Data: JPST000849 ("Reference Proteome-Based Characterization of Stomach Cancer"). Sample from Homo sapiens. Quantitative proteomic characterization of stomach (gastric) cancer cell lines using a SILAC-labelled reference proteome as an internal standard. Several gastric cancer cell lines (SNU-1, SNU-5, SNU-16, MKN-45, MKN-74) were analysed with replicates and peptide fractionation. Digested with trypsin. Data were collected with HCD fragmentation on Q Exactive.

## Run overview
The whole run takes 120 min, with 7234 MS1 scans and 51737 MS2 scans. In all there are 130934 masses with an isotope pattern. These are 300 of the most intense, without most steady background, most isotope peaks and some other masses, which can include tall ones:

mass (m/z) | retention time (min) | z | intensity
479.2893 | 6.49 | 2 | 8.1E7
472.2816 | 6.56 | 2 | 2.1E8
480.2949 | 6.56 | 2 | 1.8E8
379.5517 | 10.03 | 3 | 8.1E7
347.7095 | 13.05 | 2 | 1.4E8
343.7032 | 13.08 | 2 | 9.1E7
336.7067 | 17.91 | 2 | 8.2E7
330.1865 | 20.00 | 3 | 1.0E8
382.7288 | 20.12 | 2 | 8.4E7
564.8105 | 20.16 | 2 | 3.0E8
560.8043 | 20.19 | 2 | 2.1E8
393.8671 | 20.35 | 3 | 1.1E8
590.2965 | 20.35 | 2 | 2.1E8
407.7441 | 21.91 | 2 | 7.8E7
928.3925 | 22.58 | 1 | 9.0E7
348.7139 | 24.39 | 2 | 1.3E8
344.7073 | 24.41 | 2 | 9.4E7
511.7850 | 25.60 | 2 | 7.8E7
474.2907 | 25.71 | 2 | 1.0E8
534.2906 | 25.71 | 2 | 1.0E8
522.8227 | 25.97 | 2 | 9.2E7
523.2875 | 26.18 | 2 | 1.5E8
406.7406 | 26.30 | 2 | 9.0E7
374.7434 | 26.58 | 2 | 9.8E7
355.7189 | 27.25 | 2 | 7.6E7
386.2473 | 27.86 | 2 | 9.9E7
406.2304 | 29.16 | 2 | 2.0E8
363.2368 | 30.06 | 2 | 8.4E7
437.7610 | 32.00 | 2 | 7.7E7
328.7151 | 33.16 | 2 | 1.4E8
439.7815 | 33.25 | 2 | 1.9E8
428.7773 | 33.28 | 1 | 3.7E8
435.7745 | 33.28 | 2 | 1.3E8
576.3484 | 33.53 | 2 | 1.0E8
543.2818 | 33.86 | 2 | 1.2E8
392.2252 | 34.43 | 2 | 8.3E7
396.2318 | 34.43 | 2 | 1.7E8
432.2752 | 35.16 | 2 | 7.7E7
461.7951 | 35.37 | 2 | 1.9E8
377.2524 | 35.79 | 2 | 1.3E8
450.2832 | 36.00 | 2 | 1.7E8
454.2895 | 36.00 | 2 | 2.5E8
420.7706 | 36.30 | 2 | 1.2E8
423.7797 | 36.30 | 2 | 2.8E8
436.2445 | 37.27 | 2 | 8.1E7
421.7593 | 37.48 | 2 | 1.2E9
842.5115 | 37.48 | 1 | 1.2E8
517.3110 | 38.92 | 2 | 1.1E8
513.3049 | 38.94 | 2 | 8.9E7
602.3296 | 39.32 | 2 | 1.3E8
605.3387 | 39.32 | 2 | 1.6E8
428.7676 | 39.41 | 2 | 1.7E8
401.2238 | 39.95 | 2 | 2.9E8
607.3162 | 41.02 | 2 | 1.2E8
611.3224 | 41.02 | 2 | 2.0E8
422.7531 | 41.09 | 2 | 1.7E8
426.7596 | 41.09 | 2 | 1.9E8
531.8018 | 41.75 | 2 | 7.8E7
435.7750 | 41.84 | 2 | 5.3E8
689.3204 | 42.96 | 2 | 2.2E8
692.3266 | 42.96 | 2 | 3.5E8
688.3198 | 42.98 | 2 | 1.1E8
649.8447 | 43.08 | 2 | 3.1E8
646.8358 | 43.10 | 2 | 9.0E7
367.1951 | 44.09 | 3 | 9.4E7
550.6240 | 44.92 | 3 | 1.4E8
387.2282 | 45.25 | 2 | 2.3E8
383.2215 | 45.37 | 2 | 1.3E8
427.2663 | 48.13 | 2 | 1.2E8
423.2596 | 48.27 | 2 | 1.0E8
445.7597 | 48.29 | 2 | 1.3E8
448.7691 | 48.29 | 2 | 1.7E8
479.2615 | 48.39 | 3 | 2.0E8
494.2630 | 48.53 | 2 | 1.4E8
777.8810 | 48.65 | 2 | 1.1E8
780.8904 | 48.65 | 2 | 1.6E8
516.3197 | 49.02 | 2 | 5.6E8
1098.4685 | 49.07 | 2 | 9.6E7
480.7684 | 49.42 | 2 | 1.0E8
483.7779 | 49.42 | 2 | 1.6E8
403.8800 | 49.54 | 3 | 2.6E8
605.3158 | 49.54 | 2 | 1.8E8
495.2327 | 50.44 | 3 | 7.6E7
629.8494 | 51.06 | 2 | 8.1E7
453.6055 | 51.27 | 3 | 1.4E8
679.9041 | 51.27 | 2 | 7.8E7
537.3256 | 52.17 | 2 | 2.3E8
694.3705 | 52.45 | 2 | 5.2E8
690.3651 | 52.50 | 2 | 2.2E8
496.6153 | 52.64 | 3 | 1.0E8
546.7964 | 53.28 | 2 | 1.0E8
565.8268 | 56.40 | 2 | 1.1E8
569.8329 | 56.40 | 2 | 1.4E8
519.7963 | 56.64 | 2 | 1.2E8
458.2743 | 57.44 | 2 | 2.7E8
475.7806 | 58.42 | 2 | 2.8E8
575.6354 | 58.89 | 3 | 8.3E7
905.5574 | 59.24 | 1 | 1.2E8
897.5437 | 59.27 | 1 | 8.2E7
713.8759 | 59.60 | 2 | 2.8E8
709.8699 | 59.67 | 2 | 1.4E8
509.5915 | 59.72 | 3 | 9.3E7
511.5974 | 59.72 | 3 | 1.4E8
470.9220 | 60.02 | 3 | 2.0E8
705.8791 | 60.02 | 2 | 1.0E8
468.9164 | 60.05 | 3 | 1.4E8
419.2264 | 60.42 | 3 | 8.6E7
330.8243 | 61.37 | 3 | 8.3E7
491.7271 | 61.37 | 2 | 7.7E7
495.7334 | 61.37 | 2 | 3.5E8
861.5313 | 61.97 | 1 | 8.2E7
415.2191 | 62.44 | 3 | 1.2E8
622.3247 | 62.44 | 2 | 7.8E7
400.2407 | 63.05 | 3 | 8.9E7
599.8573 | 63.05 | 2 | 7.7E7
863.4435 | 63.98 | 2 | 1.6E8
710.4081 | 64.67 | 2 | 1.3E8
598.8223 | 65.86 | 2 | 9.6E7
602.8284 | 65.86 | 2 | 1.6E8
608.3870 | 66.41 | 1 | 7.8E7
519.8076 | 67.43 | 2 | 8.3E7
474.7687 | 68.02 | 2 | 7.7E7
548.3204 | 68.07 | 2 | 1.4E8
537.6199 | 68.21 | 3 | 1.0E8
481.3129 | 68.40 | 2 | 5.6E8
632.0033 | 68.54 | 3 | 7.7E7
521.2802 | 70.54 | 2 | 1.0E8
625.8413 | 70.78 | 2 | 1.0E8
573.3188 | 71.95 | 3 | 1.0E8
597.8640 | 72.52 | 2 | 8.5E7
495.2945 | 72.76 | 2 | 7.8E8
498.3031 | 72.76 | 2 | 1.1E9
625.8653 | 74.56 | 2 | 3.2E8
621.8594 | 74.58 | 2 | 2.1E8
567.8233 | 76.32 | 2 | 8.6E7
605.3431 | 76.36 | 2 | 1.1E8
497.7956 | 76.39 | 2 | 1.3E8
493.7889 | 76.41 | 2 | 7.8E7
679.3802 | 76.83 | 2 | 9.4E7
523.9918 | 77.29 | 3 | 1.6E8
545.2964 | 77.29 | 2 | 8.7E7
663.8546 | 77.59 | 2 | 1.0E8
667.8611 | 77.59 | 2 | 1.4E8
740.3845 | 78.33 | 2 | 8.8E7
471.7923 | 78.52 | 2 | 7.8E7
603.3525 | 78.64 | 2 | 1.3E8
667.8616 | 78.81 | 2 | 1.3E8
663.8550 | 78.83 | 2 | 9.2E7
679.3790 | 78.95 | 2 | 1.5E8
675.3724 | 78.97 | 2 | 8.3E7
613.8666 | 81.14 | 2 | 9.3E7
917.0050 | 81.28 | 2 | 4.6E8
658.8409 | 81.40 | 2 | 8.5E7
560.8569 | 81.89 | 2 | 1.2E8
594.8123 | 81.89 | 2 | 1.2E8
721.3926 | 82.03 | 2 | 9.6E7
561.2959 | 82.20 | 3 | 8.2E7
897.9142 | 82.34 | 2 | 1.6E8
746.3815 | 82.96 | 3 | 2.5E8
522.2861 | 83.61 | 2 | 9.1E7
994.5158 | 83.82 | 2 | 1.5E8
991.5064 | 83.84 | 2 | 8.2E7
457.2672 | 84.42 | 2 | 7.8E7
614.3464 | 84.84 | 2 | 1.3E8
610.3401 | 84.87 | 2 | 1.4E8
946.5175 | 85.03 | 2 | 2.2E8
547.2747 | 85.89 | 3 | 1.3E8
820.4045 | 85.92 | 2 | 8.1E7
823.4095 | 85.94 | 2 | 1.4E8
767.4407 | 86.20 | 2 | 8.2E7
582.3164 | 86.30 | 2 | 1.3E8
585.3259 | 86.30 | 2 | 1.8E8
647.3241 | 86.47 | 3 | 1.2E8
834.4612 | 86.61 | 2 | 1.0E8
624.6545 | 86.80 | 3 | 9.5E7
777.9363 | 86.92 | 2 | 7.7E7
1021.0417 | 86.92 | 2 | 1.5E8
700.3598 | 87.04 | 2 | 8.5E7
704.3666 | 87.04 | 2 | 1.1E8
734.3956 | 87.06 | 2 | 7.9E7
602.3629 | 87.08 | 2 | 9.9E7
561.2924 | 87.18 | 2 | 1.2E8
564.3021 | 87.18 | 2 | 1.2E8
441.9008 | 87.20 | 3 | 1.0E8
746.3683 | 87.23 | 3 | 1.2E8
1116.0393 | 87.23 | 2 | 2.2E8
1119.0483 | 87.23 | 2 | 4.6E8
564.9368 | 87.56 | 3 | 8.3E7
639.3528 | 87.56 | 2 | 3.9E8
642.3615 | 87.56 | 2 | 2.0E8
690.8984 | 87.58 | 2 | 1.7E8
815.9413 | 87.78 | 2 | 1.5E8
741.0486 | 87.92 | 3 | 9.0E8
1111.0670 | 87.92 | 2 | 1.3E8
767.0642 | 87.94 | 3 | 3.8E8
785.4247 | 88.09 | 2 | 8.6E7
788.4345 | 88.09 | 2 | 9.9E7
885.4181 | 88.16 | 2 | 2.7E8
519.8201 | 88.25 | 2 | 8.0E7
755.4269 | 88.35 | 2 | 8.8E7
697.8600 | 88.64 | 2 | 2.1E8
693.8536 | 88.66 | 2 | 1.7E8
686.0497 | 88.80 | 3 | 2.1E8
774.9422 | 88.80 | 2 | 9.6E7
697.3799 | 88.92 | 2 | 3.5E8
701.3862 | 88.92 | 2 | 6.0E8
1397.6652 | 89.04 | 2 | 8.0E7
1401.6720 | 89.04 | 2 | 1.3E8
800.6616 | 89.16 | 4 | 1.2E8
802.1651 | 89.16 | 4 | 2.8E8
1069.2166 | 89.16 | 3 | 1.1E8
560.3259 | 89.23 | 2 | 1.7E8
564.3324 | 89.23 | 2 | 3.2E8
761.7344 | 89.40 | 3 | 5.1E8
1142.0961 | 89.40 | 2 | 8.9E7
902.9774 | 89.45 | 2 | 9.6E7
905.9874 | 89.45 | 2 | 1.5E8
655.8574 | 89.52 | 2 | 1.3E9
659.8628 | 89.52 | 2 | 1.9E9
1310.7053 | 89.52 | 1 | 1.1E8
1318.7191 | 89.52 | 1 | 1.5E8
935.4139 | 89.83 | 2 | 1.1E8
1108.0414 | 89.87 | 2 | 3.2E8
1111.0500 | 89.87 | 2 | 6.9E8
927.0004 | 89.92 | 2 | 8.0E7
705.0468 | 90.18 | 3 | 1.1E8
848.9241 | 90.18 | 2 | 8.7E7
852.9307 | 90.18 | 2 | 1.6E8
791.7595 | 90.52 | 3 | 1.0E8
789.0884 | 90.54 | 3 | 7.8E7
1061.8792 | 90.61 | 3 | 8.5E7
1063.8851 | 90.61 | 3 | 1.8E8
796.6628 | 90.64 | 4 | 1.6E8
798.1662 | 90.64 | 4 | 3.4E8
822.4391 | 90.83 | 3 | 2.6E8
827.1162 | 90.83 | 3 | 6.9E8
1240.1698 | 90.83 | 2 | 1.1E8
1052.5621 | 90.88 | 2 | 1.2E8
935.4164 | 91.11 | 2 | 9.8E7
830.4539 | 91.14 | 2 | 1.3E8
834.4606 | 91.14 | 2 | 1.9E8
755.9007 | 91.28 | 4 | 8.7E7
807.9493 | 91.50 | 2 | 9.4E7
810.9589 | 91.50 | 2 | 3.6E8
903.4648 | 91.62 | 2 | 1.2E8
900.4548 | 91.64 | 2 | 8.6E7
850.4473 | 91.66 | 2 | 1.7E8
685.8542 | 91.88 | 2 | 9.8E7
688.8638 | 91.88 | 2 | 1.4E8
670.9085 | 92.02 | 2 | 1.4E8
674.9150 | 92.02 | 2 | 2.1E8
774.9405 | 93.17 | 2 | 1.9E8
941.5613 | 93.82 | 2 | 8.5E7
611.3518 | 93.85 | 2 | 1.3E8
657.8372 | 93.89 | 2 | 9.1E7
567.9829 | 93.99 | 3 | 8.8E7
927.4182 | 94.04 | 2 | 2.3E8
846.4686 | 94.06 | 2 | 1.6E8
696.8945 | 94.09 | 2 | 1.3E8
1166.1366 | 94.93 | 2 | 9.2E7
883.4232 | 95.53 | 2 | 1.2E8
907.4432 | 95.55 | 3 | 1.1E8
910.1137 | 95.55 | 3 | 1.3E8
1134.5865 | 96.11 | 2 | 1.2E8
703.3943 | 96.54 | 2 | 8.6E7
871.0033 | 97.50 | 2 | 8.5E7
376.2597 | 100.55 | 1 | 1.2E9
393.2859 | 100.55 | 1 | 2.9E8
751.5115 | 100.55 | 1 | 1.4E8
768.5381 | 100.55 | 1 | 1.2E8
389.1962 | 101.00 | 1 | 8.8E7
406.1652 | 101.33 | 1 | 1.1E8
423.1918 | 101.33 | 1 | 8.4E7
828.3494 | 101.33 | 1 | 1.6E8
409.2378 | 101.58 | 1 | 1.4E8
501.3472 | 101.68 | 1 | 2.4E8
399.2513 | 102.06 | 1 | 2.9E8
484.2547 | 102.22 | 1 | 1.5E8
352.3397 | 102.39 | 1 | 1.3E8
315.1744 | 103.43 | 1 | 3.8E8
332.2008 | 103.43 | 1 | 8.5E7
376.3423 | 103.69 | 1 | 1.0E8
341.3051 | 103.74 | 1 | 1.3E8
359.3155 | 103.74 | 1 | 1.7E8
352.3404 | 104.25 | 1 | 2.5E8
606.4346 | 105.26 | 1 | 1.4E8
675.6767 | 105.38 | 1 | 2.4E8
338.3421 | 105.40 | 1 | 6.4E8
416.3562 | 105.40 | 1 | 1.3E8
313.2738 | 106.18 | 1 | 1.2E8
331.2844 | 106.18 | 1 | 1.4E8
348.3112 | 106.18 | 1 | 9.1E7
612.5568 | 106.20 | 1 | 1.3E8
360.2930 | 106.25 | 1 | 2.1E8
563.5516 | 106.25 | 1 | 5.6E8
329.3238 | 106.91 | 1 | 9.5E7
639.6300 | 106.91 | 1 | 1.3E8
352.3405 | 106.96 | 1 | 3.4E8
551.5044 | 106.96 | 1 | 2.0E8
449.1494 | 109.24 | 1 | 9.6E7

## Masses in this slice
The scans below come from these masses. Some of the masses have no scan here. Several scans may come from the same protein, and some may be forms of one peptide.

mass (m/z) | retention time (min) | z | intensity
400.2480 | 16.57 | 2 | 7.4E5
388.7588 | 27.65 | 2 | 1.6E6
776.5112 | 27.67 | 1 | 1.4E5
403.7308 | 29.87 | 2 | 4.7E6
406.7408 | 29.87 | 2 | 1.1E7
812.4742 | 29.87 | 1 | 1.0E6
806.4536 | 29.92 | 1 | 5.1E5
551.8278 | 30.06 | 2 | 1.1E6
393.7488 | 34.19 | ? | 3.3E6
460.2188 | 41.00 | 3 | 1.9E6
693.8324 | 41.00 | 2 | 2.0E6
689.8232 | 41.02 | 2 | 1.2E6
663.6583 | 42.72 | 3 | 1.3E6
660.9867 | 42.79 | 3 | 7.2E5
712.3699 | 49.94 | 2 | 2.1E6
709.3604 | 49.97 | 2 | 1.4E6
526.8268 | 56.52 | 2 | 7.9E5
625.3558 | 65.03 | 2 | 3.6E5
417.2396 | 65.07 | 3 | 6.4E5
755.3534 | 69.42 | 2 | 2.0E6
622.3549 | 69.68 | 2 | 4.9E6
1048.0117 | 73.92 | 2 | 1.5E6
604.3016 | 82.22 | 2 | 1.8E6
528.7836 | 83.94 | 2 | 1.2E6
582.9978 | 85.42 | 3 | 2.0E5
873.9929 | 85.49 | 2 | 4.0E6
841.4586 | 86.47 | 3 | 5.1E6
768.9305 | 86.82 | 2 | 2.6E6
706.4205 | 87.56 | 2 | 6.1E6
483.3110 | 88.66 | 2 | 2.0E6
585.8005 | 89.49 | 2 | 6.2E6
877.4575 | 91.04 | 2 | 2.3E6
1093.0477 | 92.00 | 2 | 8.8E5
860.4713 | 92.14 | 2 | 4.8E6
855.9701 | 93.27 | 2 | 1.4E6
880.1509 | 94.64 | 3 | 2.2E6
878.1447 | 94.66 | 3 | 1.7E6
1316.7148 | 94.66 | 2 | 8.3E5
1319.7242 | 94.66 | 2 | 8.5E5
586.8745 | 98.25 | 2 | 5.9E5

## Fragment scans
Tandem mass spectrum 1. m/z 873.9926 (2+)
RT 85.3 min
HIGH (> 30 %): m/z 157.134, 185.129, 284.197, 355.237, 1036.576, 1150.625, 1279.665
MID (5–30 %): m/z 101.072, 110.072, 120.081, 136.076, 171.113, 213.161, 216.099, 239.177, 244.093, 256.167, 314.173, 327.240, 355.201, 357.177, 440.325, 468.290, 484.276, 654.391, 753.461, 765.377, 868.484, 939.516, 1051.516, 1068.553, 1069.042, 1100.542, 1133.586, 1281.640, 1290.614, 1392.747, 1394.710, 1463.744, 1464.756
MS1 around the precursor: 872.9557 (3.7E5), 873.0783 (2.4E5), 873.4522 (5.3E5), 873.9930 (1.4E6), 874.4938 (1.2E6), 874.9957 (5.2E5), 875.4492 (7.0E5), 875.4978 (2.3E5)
Matched peaks:
ion	m/z
y_10	1036.576
b_3	284.197
b_4	355.237
b_2	185.129
b_13	1279.665
y_11	1150.625
a_2	157.134
y_7	753.461
y_6	654.391
b_14	1392.747
y_8	868.484
internal-EN-CO	216.099
y_4	468.290
y_3	355.201
a_4	327.240
internal-AIE	314.173
internal-EN	244.093
y_11-NH3	1133.586
internal-VA	171.113
internal-IV	213.161
y_9	939.516
internal-IEN	357.177
Shortlist:
- AIVAIENPADVSVISSR(+6) [0.99]

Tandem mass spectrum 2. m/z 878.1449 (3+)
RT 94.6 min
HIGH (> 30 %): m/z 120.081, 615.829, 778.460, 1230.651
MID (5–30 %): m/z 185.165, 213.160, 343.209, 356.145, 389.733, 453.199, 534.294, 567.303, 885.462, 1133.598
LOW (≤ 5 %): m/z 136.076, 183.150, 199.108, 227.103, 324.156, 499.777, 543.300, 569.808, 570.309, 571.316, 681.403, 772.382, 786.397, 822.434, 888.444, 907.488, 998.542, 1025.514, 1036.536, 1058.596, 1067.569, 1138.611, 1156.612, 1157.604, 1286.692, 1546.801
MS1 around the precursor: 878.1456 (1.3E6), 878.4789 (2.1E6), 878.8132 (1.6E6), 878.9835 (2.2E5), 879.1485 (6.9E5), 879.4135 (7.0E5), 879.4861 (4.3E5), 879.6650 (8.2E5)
Matched peaks:
ion	m/z
y_11^2	615.829
y_11	1230.651
y_7	778.460
Imm-F	120.081
y_10	1133.598
internal-PPEE	453.199
y_10^2	567.303
y_7^2	389.733
b_9	885.462
b_2	213.160
a_2	185.165
y_3	343.209
internal-PEE	356.145
y_8	907.488
b_11-H2O	1067.569
b_12-H2O	1138.611
b_10	998.542
internal-PPE	324.156
y_9	1036.536
internal-PE	227.103
y_6	681.403
b_8	772.382
b_12	1156.612
internal-PE-CO	199.108
Shortlist:
- LVAGSTDQLLSAFVPPEEPPLQPAR [0.90]

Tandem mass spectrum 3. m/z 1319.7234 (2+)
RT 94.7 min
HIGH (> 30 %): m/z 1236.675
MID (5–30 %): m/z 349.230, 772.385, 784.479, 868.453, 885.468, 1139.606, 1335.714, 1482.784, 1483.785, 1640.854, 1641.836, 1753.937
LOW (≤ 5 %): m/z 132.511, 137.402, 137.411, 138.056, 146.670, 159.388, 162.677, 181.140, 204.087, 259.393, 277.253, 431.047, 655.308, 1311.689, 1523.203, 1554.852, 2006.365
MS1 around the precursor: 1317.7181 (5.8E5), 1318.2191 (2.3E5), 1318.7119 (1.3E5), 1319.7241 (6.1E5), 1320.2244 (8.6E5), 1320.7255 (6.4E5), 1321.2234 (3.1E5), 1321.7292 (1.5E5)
Relative to scan 2, the neutral mass is about 6.02 Da heavier. Recurring here: that scan's b_8 and b_9. Moved by the same mass: scan 2's y_3 to 349.230, y_7 to 784.479, y_10 to 1139.606, y_11 to 1236.675.
Matched peaks:
ion	m/z
y_11	1236.675
y_7	784.479
y_13 M+1	1483.785
y_12	1335.714
y_3	349.230
y_13	1482.784
y_16	1753.937
b_8	772.385
y_15	1640.854
y_10	1139.606
b_9	885.468
b_9-NH3	868.453
y_1	181.140
Shortlist:
- LVAGSTDQLLSAFVPPEEPPLQPAR(+6) [0.90]

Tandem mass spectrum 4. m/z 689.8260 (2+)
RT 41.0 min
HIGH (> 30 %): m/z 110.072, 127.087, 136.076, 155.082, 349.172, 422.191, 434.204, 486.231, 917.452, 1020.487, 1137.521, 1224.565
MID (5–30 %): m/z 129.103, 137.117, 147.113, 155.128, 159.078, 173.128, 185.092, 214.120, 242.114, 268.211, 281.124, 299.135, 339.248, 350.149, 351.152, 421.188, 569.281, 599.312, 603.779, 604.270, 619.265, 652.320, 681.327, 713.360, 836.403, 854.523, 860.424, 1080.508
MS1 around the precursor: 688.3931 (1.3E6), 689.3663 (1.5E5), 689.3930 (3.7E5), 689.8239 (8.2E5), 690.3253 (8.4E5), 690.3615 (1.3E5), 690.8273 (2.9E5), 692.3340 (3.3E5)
Matched peaks:
ion	m/z
a_2	127.087
b_2	155.082
y_8	917.452
y_11	1224.565
y_3	349.172
Imm-H	110.072
y_4	486.231
Imm-Y	136.076
y_10	1137.521
b_3	242.114
y_1	147.113
y_5	599.312
y_1-H2O	129.103
y_10^2	569.281
b_4-H2O	281.124
y_11-NH3^2	604.270
y_9	1080.508
y_6	713.360
y_7	860.424
b_4	299.135
internal-PS	185.092
y_11-H2O^2	603.779
a_3	214.120
Shortlist:
- GPSGYGFNLHSDK [0.99]

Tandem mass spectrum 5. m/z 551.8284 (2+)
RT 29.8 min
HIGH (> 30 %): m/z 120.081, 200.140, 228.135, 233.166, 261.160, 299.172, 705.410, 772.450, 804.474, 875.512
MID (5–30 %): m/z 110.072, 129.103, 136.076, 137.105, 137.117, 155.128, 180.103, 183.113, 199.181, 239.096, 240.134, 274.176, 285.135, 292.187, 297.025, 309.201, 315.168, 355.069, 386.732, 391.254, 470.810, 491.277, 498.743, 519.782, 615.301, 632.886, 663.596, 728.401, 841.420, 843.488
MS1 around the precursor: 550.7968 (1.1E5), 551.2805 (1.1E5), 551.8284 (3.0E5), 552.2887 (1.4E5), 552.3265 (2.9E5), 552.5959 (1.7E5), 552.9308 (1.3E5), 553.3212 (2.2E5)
Matched peaks:
ion	m/z
a_2	200.140
b_2	228.135
y_6	705.410
b_3	299.172
y_7	804.474
y_8	875.512
Imm-H	110.072
y_1-H2O	137.117
y_1	155.128
y_2	292.187
y_2-H2O	274.176
y_3	391.254
internal-VSQ	315.168
Shortlist:
- NLAVSQVVHK(+8) [0.99]

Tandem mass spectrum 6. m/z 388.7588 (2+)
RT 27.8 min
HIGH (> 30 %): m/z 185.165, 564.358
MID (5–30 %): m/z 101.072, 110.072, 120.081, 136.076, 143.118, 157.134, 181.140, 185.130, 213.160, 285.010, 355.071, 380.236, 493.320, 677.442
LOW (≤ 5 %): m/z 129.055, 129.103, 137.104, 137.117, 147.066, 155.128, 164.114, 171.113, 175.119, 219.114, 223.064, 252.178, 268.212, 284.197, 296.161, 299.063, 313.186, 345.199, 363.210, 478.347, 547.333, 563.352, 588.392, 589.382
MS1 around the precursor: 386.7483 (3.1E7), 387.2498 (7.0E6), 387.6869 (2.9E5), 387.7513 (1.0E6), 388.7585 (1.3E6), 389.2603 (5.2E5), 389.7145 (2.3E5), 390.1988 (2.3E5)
Matched peaks:
ion	m/z
y_5	564.358
a_2	185.165
y_6	677.442
b_2	213.160
y_4	493.320
y_1	181.140
y_3	380.236
internal-LA-CO	157.134
Imm-Q	101.072
internal-LA	185.130
internal-ALQ	313.186
b_3	284.197
y_1-NH3	164.114
y_3-NH3	363.210
y_5-NH3	547.333
y_2	252.178
Shortlist:
- VLALQAR(+6) [0.99]

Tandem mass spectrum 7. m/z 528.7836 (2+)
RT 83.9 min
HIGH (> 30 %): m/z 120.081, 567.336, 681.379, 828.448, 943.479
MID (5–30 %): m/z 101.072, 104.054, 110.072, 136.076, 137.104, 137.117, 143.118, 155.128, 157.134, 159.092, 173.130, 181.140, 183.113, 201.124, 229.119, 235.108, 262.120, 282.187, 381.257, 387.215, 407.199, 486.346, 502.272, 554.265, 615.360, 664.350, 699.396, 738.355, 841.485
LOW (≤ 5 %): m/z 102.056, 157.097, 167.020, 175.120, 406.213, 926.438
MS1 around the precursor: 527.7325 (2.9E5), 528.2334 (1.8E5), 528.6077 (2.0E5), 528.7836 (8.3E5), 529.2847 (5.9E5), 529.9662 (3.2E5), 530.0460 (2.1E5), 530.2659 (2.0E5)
Matched peaks:
ion	m/z
Imm-F	120.081
y_6	828.448
y_7	943.479
y_5	681.379
y_4	567.336
y_3	381.257
a_2	201.124
b_2	229.119
y_1	181.140
y_2	282.187
internal-FN	262.120
Imm-W	159.092
y_5-NH3	664.350
y_6-NH3^2	406.213
Shortlist:
- LDFNWVTR(+6) [0.99]

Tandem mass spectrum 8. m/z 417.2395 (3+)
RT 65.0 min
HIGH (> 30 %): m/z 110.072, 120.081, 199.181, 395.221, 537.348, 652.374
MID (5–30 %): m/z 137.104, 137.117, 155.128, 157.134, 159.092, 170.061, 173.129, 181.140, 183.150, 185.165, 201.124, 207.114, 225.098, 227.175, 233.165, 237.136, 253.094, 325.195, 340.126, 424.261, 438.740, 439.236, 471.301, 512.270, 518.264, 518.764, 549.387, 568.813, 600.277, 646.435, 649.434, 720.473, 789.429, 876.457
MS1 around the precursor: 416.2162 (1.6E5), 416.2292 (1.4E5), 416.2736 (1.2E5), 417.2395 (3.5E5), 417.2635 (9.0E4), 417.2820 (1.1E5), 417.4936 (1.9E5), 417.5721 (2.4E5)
Matched peaks:
ion	m/z
Imm-F	120.081
Imm-H	110.072
y_7^2	395.221
a_2	199.181
y_6	652.374
y_5	537.348
y_8^2	438.740
y_9^2	512.270
y_4	424.261
y_3	325.195
y_1	181.140
y_8	876.457
y_7	789.429
internal-HD	253.094
b_2	227.175
internal-SH	225.098
internal-SHD	340.126
y_10^2	568.813
Shortlist:
- LLFSHDLVSGR(+6) [0.99]

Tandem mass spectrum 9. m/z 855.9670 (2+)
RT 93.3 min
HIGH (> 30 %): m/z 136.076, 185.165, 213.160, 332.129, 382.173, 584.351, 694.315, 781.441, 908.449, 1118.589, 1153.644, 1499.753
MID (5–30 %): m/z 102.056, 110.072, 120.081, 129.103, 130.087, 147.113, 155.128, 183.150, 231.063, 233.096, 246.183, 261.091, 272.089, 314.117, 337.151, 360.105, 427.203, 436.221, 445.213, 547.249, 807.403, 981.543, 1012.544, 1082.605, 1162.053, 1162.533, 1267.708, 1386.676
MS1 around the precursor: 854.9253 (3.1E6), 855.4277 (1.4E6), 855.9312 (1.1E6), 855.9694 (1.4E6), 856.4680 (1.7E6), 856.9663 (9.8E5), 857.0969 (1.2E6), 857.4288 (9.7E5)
Matched peaks:
ion	m/z
y_7	781.441
b_3	332.129
y_11	1153.644
y_10	1082.605
b_2	261.091
b_3-H2O	314.117
b_4	445.213
a_2	233.096
a_1	102.056
b_4-H2O	427.203
y_1	155.128
Shortlist:
- EMALLATSLPEGIMVK(+8) [0.99]

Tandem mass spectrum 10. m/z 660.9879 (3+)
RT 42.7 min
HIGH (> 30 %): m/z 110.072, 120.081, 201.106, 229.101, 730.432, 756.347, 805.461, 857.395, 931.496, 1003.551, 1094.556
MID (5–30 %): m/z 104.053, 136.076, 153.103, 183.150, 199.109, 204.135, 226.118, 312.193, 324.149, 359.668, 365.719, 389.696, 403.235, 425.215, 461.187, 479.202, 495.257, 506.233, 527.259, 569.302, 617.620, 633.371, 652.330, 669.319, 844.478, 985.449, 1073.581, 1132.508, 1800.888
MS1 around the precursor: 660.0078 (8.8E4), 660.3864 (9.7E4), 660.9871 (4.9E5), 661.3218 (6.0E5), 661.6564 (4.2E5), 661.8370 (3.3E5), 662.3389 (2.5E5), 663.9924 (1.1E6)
Matched peaks:
ion	m/z
y_8	756.347
y_9	857.395
Imm-F	120.081
Imm-H	110.072
y_11	985.449
y_2	204.135
b_7^2	389.696
y_7	669.319
a_2	183.150
b_8^2	425.215
b_10^2	527.259
y_12	1132.508
y_5	495.257
Shortlist:
- LPQQSHSAFGATSSSSGFGK [0.90]

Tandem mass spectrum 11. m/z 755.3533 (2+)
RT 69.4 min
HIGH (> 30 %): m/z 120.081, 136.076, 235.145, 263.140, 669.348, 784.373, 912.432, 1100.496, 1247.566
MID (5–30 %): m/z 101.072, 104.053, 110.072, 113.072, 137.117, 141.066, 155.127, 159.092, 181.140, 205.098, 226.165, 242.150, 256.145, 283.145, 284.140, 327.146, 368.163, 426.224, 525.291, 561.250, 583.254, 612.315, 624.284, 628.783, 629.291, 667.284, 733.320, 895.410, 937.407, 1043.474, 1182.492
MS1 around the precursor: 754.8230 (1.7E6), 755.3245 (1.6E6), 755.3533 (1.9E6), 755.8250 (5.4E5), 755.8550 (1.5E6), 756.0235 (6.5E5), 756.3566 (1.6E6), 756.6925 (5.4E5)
Matched peaks:
ion	m/z
Imm-Y	136.076
a_2	235.145
y_10	1100.496
y_6	669.348
y_7	784.373
y_8	912.432
b_2	263.140
y_11	1247.566
Imm-F	120.081
Imm-M	104.053
y_9	1043.474
y_3	426.224
Imm-Q	101.072
y_8-NH3	895.410
internal-YFG	368.163
internal-FG	205.098
y_1	181.140
y_4	525.291
y_11^2	624.284
Shortlist:
- VYFGMQDGSVNMR(+6) [0.99]

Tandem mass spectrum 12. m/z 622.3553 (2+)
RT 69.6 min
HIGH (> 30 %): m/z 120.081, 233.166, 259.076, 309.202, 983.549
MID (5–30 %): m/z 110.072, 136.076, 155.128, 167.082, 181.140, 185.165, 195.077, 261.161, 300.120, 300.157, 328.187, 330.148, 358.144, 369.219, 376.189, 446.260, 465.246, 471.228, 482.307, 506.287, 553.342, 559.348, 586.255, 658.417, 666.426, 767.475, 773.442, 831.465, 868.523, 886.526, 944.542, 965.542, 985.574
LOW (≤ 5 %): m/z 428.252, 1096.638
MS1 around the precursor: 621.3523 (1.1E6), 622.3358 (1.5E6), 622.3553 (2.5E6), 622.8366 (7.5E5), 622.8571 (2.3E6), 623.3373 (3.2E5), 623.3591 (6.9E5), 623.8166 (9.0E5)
Matched peaks:
ion	m/z
y_9	983.549
a_2	233.166
Imm-F	120.081
y_8	868.523
y_5	553.342
y_6	666.426
y_7	767.475
b_2	261.161
y_9-H2O	965.542
y_4	482.307
y_3	369.219
b_3	376.189
y_1	181.140
y_10	1096.638
Shortlist:
- FIDTTLAITSR(+6) [0.99]

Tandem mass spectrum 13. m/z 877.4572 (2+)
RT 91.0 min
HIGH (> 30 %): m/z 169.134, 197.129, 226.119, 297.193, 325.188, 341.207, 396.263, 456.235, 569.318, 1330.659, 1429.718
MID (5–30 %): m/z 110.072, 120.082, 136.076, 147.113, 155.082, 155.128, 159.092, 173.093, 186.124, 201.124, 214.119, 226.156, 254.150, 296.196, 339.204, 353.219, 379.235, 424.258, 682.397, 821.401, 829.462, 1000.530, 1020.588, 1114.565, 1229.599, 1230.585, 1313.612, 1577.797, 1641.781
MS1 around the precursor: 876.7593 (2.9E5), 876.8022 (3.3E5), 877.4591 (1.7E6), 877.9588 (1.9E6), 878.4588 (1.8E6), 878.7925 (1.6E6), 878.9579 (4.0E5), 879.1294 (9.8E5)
Matched peaks:
ion	m/z
internal-PV-CO	169.134
a_4	297.193
b_3	226.119
y_11	1330.659
b_4	325.188
y_2	341.207
y_12	1429.718
internal-PV	197.129
a_5	396.263
y_4	569.318
y_3	456.235
y_10	1229.599
y_1	155.128
b_5	424.258
internal-GPV	254.150
Imm-W	159.092
Imm-F	120.082
y_5	682.397
y_9	1114.565
internal-GP	155.082
y_8	1000.530
internal-PVV	296.196
y_6	829.462
y_11-NH3	1313.612
internal-GPVV	353.219
internal-VT	201.124
Shortlist:
- AGPVVTDNGNFILDWK(+8) [0.99]

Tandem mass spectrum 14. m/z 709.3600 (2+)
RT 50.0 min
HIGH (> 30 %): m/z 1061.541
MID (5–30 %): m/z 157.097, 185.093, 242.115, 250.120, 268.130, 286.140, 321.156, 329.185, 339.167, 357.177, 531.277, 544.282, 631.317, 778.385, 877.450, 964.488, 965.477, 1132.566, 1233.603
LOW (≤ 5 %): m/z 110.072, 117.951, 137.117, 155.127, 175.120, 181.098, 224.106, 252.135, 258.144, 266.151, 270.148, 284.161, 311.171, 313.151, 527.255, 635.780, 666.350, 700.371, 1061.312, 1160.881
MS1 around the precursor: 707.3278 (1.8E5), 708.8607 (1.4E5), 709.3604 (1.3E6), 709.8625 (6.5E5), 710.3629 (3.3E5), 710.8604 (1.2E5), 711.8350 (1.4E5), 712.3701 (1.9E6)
Matched peaks:
ion	m/z
y_10	1061.541
b_3-H2O	268.130
b_4-H2O	339.167
y_7	778.385
a_2	157.097
b_3	286.140
b_2	185.093
b_4	357.177
y_9	964.488
y_6	631.317
y_10^2	531.277
y_12	1233.603
y_11	1132.566
y_5	544.282
a_4	329.185
y_8	877.450
internal-PSV	284.161
y_5-NH3	527.255
y_1	175.120
internal-PSV-H2O	266.151
a_3	258.144
Shortlist:
- SPTAPSVFSPTGNR [0.99]

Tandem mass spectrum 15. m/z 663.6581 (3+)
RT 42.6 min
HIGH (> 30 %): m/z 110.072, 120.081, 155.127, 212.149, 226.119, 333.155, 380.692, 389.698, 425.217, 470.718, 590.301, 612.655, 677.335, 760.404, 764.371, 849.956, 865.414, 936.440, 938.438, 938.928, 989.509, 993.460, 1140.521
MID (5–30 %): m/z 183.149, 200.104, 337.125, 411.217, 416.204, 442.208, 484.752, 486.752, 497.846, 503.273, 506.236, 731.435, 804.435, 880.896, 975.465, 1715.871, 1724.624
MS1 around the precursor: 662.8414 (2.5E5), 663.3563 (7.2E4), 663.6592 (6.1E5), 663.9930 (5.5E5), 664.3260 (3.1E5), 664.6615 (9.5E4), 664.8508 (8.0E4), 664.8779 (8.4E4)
Relative to scan 10, the neutral mass is about 8.01 Da heavier. Shared peaks include that scan's b_7^2 and b_8^2. Shifted by that mass: that scan's y_2 to 212.149, y_5 to 503.273, y_7 to 677.335, y_8 to 764.371, y_9 to 865.414.
Matched peaks:
ion	m/z
Imm-F	120.081
y_8	764.371
y_9	865.414
y_7	677.335
Imm-H	110.072
y_11	993.460
b_8^2	425.217
y_6	590.301
b_7^2	389.698
y_2	212.149
internal-PQ	226.119
y_12	1140.521
y_1	155.127
b_7-H2O^2	380.692
y_10	936.440
y_19^2	938.438
y_11-H2O	975.465
a_2	183.149
b_8-H2O^2	416.204
y_5	503.273
b_18-NH3^2	880.896
Shortlist:
- LPQQSHSAFGATSSSSGFGK(+8) [0.99]

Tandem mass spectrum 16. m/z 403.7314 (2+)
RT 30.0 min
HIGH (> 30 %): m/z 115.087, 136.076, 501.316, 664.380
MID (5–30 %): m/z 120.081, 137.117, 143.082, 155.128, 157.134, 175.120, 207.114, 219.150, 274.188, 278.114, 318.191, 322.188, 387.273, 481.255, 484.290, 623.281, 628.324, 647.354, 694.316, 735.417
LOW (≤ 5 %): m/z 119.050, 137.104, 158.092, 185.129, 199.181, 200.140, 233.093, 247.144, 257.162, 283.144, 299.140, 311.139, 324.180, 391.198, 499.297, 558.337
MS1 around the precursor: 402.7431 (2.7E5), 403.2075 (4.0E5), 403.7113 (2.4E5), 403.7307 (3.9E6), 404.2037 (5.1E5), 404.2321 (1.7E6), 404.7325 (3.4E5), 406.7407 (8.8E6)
Matched peaks:
ion	m/z
Imm-Y	136.076
y_5	664.380
y_4	501.316
a_2	115.087
b_2	143.082
y_1	175.120
y_3	387.273
y_6	735.417
internal-YN	278.114
y_2	274.188
y_4-NH3	484.290
y_5-NH3	647.354
internal-YNL	391.198
y_2-NH3	257.162
y_5-NH3^2	324.180
y_1-NH3	158.092
Shortlist:
- AAYNLVR [0.99]

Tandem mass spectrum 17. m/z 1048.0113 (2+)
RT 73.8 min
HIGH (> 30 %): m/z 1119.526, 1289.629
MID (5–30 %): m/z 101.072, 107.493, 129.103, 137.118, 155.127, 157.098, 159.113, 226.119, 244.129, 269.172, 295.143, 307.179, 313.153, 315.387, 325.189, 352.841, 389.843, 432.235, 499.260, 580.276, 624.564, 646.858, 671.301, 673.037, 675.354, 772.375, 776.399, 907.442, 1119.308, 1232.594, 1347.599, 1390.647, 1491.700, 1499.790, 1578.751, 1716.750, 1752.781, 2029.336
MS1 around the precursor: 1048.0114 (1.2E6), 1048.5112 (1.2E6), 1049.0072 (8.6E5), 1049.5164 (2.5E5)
Matched peaks:
ion	m/z
y_10	1119.526
y_12	1289.629
b_4-H2O	325.189
y_6	675.354
y_3	432.235
y_14	1491.700
b_3-H2O	226.119
y_2	269.172
y_11	1232.594
b_3	244.129
y_15	1578.751
y_8	907.442
a_2	129.103
y_7	776.399
b_6-H2O	499.260
b_2	157.098
y_1	155.127
y_1-H2O	137.118
Shortlist:
- GVSVSSSTTGLPDMTGSVYNK(+8) [0.99]

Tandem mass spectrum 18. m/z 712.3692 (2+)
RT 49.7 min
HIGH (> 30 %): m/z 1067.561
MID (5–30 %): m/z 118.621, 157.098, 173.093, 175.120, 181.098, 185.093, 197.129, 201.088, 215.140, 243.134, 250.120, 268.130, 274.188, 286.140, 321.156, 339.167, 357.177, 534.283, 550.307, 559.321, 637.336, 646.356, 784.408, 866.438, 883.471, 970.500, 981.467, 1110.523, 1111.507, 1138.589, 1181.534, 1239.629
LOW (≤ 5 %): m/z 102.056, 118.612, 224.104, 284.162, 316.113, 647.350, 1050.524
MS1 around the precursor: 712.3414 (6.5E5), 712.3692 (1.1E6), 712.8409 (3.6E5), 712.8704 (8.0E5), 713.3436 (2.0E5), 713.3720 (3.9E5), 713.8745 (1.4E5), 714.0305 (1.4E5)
Relative to scan 14, this peptide measures about 6.02 Da heavier. The peaks in common include that scan's b_2, b_3 and b_4. Shifted by that mass: scan 14's y_5 to 550.307, y_6 to 637.336, y_7 to 784.408, y_8 to 883.471, y_9 to 970.500.
Matched peaks:
ion	m/z
y_10	1067.561
b_3-H2O	268.130
y_7	784.408
b_4-H2O	339.167
y_8-NH3	866.438
b_2	185.093
a_2	157.098
y_5	550.307
b_3	286.140
b_4	357.177
y_9	970.500
y_11	1138.589
y_10^2	534.283
y_6	637.336
y_12	1239.629
y_8	883.471
internal-TA	173.093
internal-PSV	284.162
y_10-NH3	1050.524
Shortlist:
- SPTAPSVFSPTGNR(+6) [0.99]

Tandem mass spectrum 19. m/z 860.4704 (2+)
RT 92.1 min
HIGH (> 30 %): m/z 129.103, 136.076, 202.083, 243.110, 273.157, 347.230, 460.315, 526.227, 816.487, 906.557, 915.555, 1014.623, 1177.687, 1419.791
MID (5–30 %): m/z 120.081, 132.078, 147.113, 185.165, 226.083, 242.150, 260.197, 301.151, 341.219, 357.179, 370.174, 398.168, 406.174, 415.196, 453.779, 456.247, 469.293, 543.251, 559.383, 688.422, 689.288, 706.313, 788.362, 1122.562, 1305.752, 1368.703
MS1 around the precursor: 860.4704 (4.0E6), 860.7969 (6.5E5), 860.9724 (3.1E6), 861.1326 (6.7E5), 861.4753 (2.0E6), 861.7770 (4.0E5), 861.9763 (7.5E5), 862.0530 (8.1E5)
Matched peaks:
ion	m/z
y_8	915.555
y_10	1177.687
y_9	1014.623
a_4	273.157
b_3	202.083
y_3	347.230
Imm-Y	136.076
y_7	816.487
y_4	460.315
internal-NQ	243.110
b_6-NH3	526.227
y_12	1419.791
y_1-H2O	129.103
y_1	147.113
b_4	301.151
b_5-NH3	398.168
y_6	688.422
b_7-NH3	689.288
internal-NQY	406.174
y_5	559.383
b_6	543.251
y_11	1305.752
b_5	415.196
internal-VVQE	456.247
b_7	706.313
internal-VQE	357.179
y_2	260.197
b_8-NH3	788.362
Shortlist:
- SGGVNQYVVQEVLSIK [0.99]

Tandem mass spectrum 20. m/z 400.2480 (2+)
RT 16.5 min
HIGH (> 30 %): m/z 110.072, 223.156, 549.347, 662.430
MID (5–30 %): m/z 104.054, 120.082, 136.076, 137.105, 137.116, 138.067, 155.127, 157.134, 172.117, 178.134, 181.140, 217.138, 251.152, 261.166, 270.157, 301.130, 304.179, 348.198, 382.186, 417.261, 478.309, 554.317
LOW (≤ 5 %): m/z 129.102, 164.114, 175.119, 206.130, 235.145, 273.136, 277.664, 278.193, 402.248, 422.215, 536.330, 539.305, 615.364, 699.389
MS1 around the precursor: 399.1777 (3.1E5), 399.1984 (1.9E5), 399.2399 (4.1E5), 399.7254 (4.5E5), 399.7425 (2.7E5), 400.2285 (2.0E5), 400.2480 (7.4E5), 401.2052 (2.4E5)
Matched peaks:
ion	m/z
Imm-H	110.072
y_5	549.347
a_2	223.156
y_6	662.430
b_2	251.152
y_2-NH3	261.166
y_4	478.309
y_1	181.140
y_3-NH3	348.198
b_4-H2O	417.261
b_3-H2O	304.179
y_1-NH3	164.114
y_2	278.193
Shortlist:
- HIALSPR(+6) [0.50]
- HLALSPR(+6) [0.50]

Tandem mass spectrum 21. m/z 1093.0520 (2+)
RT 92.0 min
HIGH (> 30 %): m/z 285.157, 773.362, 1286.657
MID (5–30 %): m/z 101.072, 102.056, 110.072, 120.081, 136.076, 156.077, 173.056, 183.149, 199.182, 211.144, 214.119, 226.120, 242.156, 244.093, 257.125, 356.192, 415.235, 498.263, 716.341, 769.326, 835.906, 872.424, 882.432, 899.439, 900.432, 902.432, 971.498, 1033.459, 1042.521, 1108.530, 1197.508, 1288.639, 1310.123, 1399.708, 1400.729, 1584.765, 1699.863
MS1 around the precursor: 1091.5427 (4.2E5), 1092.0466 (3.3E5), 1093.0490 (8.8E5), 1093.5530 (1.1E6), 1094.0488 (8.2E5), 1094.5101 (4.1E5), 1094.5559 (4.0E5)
Matched peaks:
ion	m/z
y_12	1286.657
b_3	285.157
y_7	773.362
b_2	214.119
y_8	872.424
b_4	356.192
y_10	1042.521
Imm-F	120.081
y_9	971.498
internal-NAA	257.125
Imm-E	102.056
b_8-NH3	769.326
internal-LP	211.144
internal-PFAV	415.235
Imm-Q	101.072
internal-LP-CO	183.149
y_6	716.341
y_4	498.263
b_9	899.439
Shortlist:
- VNAAMNGQLPFAVVGSMDEVK(+8) [0.99]

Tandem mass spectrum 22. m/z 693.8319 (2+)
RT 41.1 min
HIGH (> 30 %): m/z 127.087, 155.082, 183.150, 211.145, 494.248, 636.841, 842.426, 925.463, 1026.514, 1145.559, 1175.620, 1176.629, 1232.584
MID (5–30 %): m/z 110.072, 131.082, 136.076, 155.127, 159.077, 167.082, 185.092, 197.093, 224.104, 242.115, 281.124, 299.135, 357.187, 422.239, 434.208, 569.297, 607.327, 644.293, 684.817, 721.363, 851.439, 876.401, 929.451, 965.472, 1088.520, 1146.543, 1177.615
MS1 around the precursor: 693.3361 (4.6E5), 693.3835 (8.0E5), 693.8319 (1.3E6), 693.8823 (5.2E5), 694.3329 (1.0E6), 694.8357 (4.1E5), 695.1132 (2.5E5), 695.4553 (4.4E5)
Against scan 4, the neutral mass is about 8.01 Da heavier. Shared peaks include that scan's b_2, b_3 and b_4. Shifted by that mass: that scan's y_1 to 155.127, y_3 to 357.187, y_4 to 494.248, y_5 to 607.327, y_6 to 721.363.
Matched peaks:
ion	m/z
a_2	127.087
y_8	925.463
b_2	155.082
y_4	494.248
y_11	1232.584
y_10	1145.559
y_3	357.187
Imm-H	110.072
b_3	242.115
y_1	155.127
y_9	1088.520
Imm-Y	136.076
prec-H2O^2	684.817
b_3-H2O	224.104
b_9-NH3	876.401
y_6	721.363
b_4	299.135
b_4-H2O	281.124
internal-PS-H2O	167.082
internal-PS	185.092
y_5	607.327
Shortlist:
- GPSGYGFNLHSDK(+8) [0.99]

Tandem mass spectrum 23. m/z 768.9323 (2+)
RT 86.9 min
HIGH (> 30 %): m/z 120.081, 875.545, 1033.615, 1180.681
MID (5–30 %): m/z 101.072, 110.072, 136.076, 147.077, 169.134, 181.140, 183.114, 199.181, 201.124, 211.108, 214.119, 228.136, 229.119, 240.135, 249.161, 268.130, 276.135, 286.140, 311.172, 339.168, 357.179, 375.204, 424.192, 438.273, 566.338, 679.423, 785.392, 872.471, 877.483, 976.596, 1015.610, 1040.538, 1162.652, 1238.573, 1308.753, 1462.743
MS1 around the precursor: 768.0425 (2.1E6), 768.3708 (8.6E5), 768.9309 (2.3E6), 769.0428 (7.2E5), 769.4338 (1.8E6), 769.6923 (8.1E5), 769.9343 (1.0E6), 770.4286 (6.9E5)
Matched peaks:
ion	m/z
y_8	875.545
y_10	1033.615
Imm-F	120.081
y_11	1180.681
a_2	201.124
b_4-H2O	339.168
b_3	286.140
b_3-H2O	268.130
b_2-H2O	211.108
y_13	1308.753
y_9	976.596
internal-VGAF	375.204
internal-GAF	276.135
y_1	181.140
y_6	679.423
y_5	566.338
y_8^2	438.273
internal-IN	228.136
y_10-H2O	1015.610
b_4	357.179
b_2	229.119
Shortlist:
- EVGAFGTPVINLGTR(+6) [0.99]

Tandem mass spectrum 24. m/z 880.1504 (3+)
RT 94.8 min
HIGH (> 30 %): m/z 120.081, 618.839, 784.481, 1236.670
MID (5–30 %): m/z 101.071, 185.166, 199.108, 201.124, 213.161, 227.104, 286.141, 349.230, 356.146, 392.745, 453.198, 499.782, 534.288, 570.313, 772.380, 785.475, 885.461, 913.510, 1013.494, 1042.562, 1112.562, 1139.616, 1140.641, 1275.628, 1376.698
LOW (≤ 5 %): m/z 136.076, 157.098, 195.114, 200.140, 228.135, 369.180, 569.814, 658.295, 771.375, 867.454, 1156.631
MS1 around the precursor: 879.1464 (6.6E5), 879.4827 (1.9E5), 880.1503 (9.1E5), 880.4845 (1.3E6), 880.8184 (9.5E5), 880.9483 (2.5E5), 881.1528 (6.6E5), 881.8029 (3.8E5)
The same neutral mass as scan 3, at another charge and at about the same time. Shared peaks include scan 3's b_8, b_9, y_3, y_7, y_10 and y_11.
Matched peaks:
ion	m/z
y_11^2	618.839
y_11	1236.670
y_7	784.481
Imm-F	120.081
y_10	1139.616
y_10^2	570.313
internal-PPEE	453.198
y_3	349.230
a_2	185.166
b_9	885.461
y_7^2	392.745
internal-PEE	356.146
internal-LS	201.124
b_8	772.380
b_2	213.161
y_8	913.510
Imm-Q	101.071
y_9	1042.562
internal-PE	227.104
internal-PE-CO	199.108
internal-VAG	228.135
b_12	1156.631
internal-PP	195.114
b_9-H2O	867.454
Shortlist:
- LVAGSTDQLLSAFVPPEEPPLQPAR(+6) [0.90]

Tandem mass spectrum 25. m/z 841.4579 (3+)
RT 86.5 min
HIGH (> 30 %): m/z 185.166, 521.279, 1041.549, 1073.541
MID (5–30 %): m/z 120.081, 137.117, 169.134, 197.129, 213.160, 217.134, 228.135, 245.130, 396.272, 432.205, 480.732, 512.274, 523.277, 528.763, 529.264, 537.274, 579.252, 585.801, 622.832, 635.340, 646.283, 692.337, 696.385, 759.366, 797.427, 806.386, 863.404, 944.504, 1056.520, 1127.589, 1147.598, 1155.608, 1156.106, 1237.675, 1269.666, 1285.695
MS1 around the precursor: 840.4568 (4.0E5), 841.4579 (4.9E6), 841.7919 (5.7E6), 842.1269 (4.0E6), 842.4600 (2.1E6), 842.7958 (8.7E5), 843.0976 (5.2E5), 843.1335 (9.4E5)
Matched peaks:
ion	m/z
y_9	1041.549
a_2	185.166
y_9^2	521.279
y_21^2 M+1	1156.106
internal-PV-CO	169.134
y_11	1237.675
b_2	213.160
internal-PV	197.129
y_7	797.427
y_21^2	1155.608
internal-PSQEHL	692.337
internal-PF-CO	217.134
y_8	944.504
internal-PSQEH	579.252
b_12	1285.695
Imm-F	120.081
internal-PFTNGE	646.283
y_9-H2O^2	512.274
internal-PF	245.130
y_6	696.385
y_3	396.272
internal-LN	228.135
y_1-H2O	137.117
Shortlist:
- VIPSQEHLNGPLPVPFTNGEIQK(+8) [0.90]

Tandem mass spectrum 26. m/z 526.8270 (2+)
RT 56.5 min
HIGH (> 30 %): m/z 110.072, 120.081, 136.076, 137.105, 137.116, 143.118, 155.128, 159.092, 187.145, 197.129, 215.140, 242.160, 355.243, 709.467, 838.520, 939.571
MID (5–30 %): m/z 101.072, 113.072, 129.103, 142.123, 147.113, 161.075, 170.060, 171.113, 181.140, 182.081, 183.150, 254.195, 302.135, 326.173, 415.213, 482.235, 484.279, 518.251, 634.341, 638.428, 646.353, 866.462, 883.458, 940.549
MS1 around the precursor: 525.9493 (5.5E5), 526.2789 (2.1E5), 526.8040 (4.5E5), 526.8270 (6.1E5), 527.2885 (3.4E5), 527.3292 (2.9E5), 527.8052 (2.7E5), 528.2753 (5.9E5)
Matched peaks:
ion	m/z
a_2	187.145
y_1	155.128
y_9	939.571
b_2	215.140
y_8	838.520
y_2	242.160
y_7	709.467
b_2-H2O	197.129
y_1-H2O	137.116
y_3	355.243
y_6	638.428
internal-TEA	302.135
b_3-H2O	326.173
b_4	415.213
Shortlist:
- ITEAIGIISK(+8) [0.99]

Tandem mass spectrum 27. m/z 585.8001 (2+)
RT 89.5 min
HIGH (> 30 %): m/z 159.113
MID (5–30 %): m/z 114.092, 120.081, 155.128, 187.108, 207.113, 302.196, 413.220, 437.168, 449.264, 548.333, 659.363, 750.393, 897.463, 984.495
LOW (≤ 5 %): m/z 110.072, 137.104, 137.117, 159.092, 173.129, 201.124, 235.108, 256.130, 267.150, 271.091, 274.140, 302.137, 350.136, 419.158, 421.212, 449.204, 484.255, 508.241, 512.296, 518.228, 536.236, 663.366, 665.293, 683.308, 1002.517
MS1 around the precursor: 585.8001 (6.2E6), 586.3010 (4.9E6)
Matched peaks:
ion	m/z
a_2	159.113
y_8	984.495
b_2	187.108
y_6	750.393
y_3	449.264
internal-SF-CO	207.113
y_2	302.196
Imm-F	120.081
y_1	155.128
y_7	897.463
y_4	548.333
internal-SFSD	437.168
internal-SF	235.108
b_3	274.140
internal-SDV	302.137
y_1-H2O	137.117
b_3-H2O	256.130
internal-FSDV	449.204
b_5	508.241
y_5	663.366
internal-FSD	350.136
b_4	421.212
Shortlist:
- SVSFSDVFFK(+8) [0.99]

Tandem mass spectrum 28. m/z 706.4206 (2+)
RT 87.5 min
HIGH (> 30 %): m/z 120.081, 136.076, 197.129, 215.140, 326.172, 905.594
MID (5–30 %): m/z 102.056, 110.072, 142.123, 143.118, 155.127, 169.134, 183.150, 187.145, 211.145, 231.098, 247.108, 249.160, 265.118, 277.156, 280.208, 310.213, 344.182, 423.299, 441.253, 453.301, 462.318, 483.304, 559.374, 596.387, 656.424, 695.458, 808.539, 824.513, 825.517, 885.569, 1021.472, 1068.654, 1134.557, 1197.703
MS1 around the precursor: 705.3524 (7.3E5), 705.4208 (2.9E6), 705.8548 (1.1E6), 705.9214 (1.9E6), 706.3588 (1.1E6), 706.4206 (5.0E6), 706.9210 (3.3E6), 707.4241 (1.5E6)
Matched peaks:
ion	m/z
y_8	905.594
b_2-H2O	197.129
b_3-H2O	326.172
Imm-Y	136.076
b_2	215.140
a_2	187.145
b_3	344.182
y_5	596.387
y_8^2	453.301
y_9	1068.654
y_4	483.304
internal-PLV	310.213
internal-PL	211.145
internal-TE	231.098
Imm-E	102.056
y_6	695.458
y_10	1197.703
y_7	808.539
internal-PL-CO	183.150
y_1	155.127
internal-PLVI	423.299
Shortlist:
- LTEYPLVINTLK(+8) [0.99]

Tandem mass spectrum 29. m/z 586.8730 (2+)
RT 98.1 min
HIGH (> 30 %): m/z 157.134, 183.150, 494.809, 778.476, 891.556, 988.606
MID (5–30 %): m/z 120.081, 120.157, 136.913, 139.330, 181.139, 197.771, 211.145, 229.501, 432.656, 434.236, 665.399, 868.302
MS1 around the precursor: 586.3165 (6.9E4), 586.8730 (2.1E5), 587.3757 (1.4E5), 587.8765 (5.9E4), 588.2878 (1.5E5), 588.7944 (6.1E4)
Matched peaks:
ion	m/z
y_6	778.476
internal-LP-CO	183.150
y_8	988.606
a_2	157.134
y_8^2	494.809
y_7	891.556
internal-LP	211.145
y_5	665.399
y_1	181.139
Shortlist:
- ALPILEELLR(+6) [0.99]

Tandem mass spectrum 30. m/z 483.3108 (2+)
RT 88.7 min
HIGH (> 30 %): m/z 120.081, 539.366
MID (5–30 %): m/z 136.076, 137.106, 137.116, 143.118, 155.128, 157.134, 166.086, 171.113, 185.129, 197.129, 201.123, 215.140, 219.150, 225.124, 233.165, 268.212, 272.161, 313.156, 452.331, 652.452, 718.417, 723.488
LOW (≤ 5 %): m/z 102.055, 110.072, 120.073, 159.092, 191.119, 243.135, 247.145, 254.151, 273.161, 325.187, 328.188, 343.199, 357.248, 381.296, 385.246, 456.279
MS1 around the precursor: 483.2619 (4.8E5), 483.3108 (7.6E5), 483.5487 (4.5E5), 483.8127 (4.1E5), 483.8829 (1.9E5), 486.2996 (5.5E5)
Matched peaks:
ion	m/z
y_5	539.366
a_2	215.140
y_7	723.488
internal-ALS	272.161
y_6	652.452
y_2	268.212
y_1	155.128
y_1-H2O	137.116
y_4	452.331
b_2-H2O	225.124
internal-ALSA	343.199
b_2	243.135
internal-LALS	385.246
internal-ALS-H2O	254.151
a_1	102.055
y_3	381.296
Shortlist:
- ELALSALLK(+8) [0.99]

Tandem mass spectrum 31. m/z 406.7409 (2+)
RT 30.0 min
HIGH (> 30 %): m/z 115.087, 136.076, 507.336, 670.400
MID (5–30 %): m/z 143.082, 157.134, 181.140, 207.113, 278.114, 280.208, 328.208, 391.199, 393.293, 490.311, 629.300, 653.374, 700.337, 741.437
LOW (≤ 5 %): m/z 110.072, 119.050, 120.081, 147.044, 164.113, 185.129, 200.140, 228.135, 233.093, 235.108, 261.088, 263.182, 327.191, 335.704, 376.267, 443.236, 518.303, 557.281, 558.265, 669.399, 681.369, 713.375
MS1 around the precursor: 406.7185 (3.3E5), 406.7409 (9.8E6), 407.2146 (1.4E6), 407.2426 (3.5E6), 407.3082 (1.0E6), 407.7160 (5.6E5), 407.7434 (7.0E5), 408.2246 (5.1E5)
Relative to scan 16, the neutral mass is about 6.02 Da heavier. Shared peaks include that scan's b_2. Shifted by that mass: that scan's y_1 to 181.140, y_2 to 280.208, y_3 to 393.293, y_4 to 507.336, y_5 to 670.400.
Matched peaks:
ion	m/z
Imm-Y	136.076
y_5	670.400
y_4	507.336
a_2	115.087
y_1	181.140
b_2	143.082
y_3	393.293
y_6	741.437
y_2	280.208
internal-YN	278.114
y_4-NH3	490.311
internal-AY-CO	207.113
y_5-NH3	653.374
internal-YNL	391.199
y_2-NH3	263.182
y_5-NH3^2	327.191
y_5^2	335.704
y_1-NH3	164.113
internal-NL-CO	200.140
internal-NL	228.135
internal-AY	235.108
y_3-NH3	376.267
Shortlist:
- AAYNLVR(+6) [0.99]

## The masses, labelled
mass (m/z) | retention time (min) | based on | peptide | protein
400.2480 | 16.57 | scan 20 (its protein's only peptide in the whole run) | HIALSPR(+6) (I or L uncertain) | SORBS1 (or a close relative) (rests on one peptide)
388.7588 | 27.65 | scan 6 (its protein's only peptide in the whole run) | VLALQAR(+6) | SRPK1 (rests on one peptide)
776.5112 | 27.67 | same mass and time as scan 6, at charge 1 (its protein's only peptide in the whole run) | VLALQAR(+6) | SRPK1 (rests on one peptide)
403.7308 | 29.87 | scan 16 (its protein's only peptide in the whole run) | AAYNLVR | COTL1 (rests on one peptide)
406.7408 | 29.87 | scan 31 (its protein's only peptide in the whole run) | AAYNLVR(+6) | COTL1 (rests on one peptide)
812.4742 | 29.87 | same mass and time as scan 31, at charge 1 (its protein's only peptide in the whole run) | AAYNLVR(+6) | COTL1 (rests on one peptide)
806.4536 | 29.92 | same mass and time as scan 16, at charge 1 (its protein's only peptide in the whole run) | AAYNLVR | COTL1 (rests on one peptide)
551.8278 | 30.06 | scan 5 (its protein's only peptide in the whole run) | NLAVSQVVHK(+8) | SERPINA3 (rests on one peptide)
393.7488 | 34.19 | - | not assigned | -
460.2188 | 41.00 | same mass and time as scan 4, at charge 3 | GPSGYGFNLHSDK | NHERF1
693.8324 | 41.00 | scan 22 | GPSGYGFNLHSDK(+8) | NHERF1
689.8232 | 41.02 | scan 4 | GPSGYGFNLHSDK | NHERF1
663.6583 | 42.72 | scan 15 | LPQQSHSAFGATSSSSGFGK(+8) | DDX42
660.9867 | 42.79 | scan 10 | LPQQSHSAFGATSSSSGFGK | DDX42
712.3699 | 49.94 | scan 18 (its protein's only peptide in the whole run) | SPTAPSVFSPTGNR(+6) | NELFA (rests on one peptide)
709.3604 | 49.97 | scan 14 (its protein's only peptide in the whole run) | SPTAPSVFSPTGNR | NELFA (rests on one peptide)
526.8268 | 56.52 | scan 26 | ITEAIGIISK(+8) | NCAPD2
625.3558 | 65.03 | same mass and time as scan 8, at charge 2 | LLFSHDLVSGR(+6) | UBE2O
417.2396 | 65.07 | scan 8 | LLFSHDLVSGR(+6) | UBE2O
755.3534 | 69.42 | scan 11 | VYFGMQDGSVNMR(+6) | RPIA
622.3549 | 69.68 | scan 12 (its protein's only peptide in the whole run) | FIDTTLAITSR(+6) | TIMM8B (rests on one peptide)
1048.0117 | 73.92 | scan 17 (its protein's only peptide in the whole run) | GVSVSSSTTGLPDMTGSVYNK(+8) | UBAP2 (rests on one peptide)
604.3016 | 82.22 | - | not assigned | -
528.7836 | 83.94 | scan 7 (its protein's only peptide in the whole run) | LDFNWVTR(+6) | PPFIBP1 (rests on one peptide)
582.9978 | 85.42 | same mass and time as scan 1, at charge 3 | AIVAIENPADVSVISSR(+6) | RPSA (or a close relative)
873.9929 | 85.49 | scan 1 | AIVAIENPADVSVISSR(+6) | RPSA (or a close relative)
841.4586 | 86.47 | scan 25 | VIPSQEHLNGPLPVPFTNGEIQK(+8) | NHERF1
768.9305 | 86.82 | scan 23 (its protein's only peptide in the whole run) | EVGAFGTPVINLGTR(+6) | GNE (rests on one peptide)
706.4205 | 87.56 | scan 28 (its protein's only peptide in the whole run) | LTEYPLVINTLK(+8) | DPY19L1 (rests on one peptide)
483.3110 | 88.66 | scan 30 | ELALSALLK(+8) | NOC4L
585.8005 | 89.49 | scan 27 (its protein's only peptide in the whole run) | SVSFSDVFFK(+8) | NDUFB3 (rests on one peptide)
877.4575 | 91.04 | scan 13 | AGPVVTDNGNFILDWK(+8) | RPIA
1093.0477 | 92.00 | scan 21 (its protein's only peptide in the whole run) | VNAAMNGQLPFAVVGSMDEVK(+8) | SEPTIN10 (rests on one peptide)
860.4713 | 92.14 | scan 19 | SGGVNQYVVQEVLSIK | NCAPD2
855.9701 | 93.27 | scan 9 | EMALLATSLPEGIMVK(+8) | UBE2O
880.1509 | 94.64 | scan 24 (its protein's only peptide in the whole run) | LVAGSTDQLLSAFVPPEEPPLQPAR(+6) | BOP1 (rests on one peptide)
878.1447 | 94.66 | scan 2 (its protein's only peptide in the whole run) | LVAGSTDQLLSAFVPPEEPPLQPAR | BOP1 (rests on one peptide)
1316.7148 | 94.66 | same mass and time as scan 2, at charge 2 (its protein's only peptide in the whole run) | LVAGSTDQLLSAFVPPEEPPLQPAR | BOP1 (rests on one peptide)
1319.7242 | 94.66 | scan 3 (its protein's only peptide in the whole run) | LVAGSTDQLLSAFVPPEEPPLQPAR(+6) | BOP1 (rests on one peptide)
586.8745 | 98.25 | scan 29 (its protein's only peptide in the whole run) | ALPILEELLR(+6) | TMTC3 (rests on one peptide)

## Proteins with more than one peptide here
- Scans 4, 22 and 25: 2 peptides of Na(+)/H(+) exchange regulatory cofactor NHE-RF1 (NHERF1, O14745). These scans cover residues 160-172 and 244-266 of its 358 residues.
- Scans 8 and 9: 2 peptides of (E3-independent) E2 ubiquitin-conjugating enzyme (UBE2O, Q9C0C9). These scans cover residues 59-69 and 961-976 of its 1292 residues.
- Scans 11 and 13: 2 peptides of Ribose-5-phosphate isomerase (RPIA, P49247). These scans cover residues 246-261 and 294-306 of its 311 residues.
- Scans 19 and 26: 2 peptides of Condensin complex subunit 1 (NCAPD2, Q15021). These scans cover residues 20-35 and 634-643 of its 1401 residues.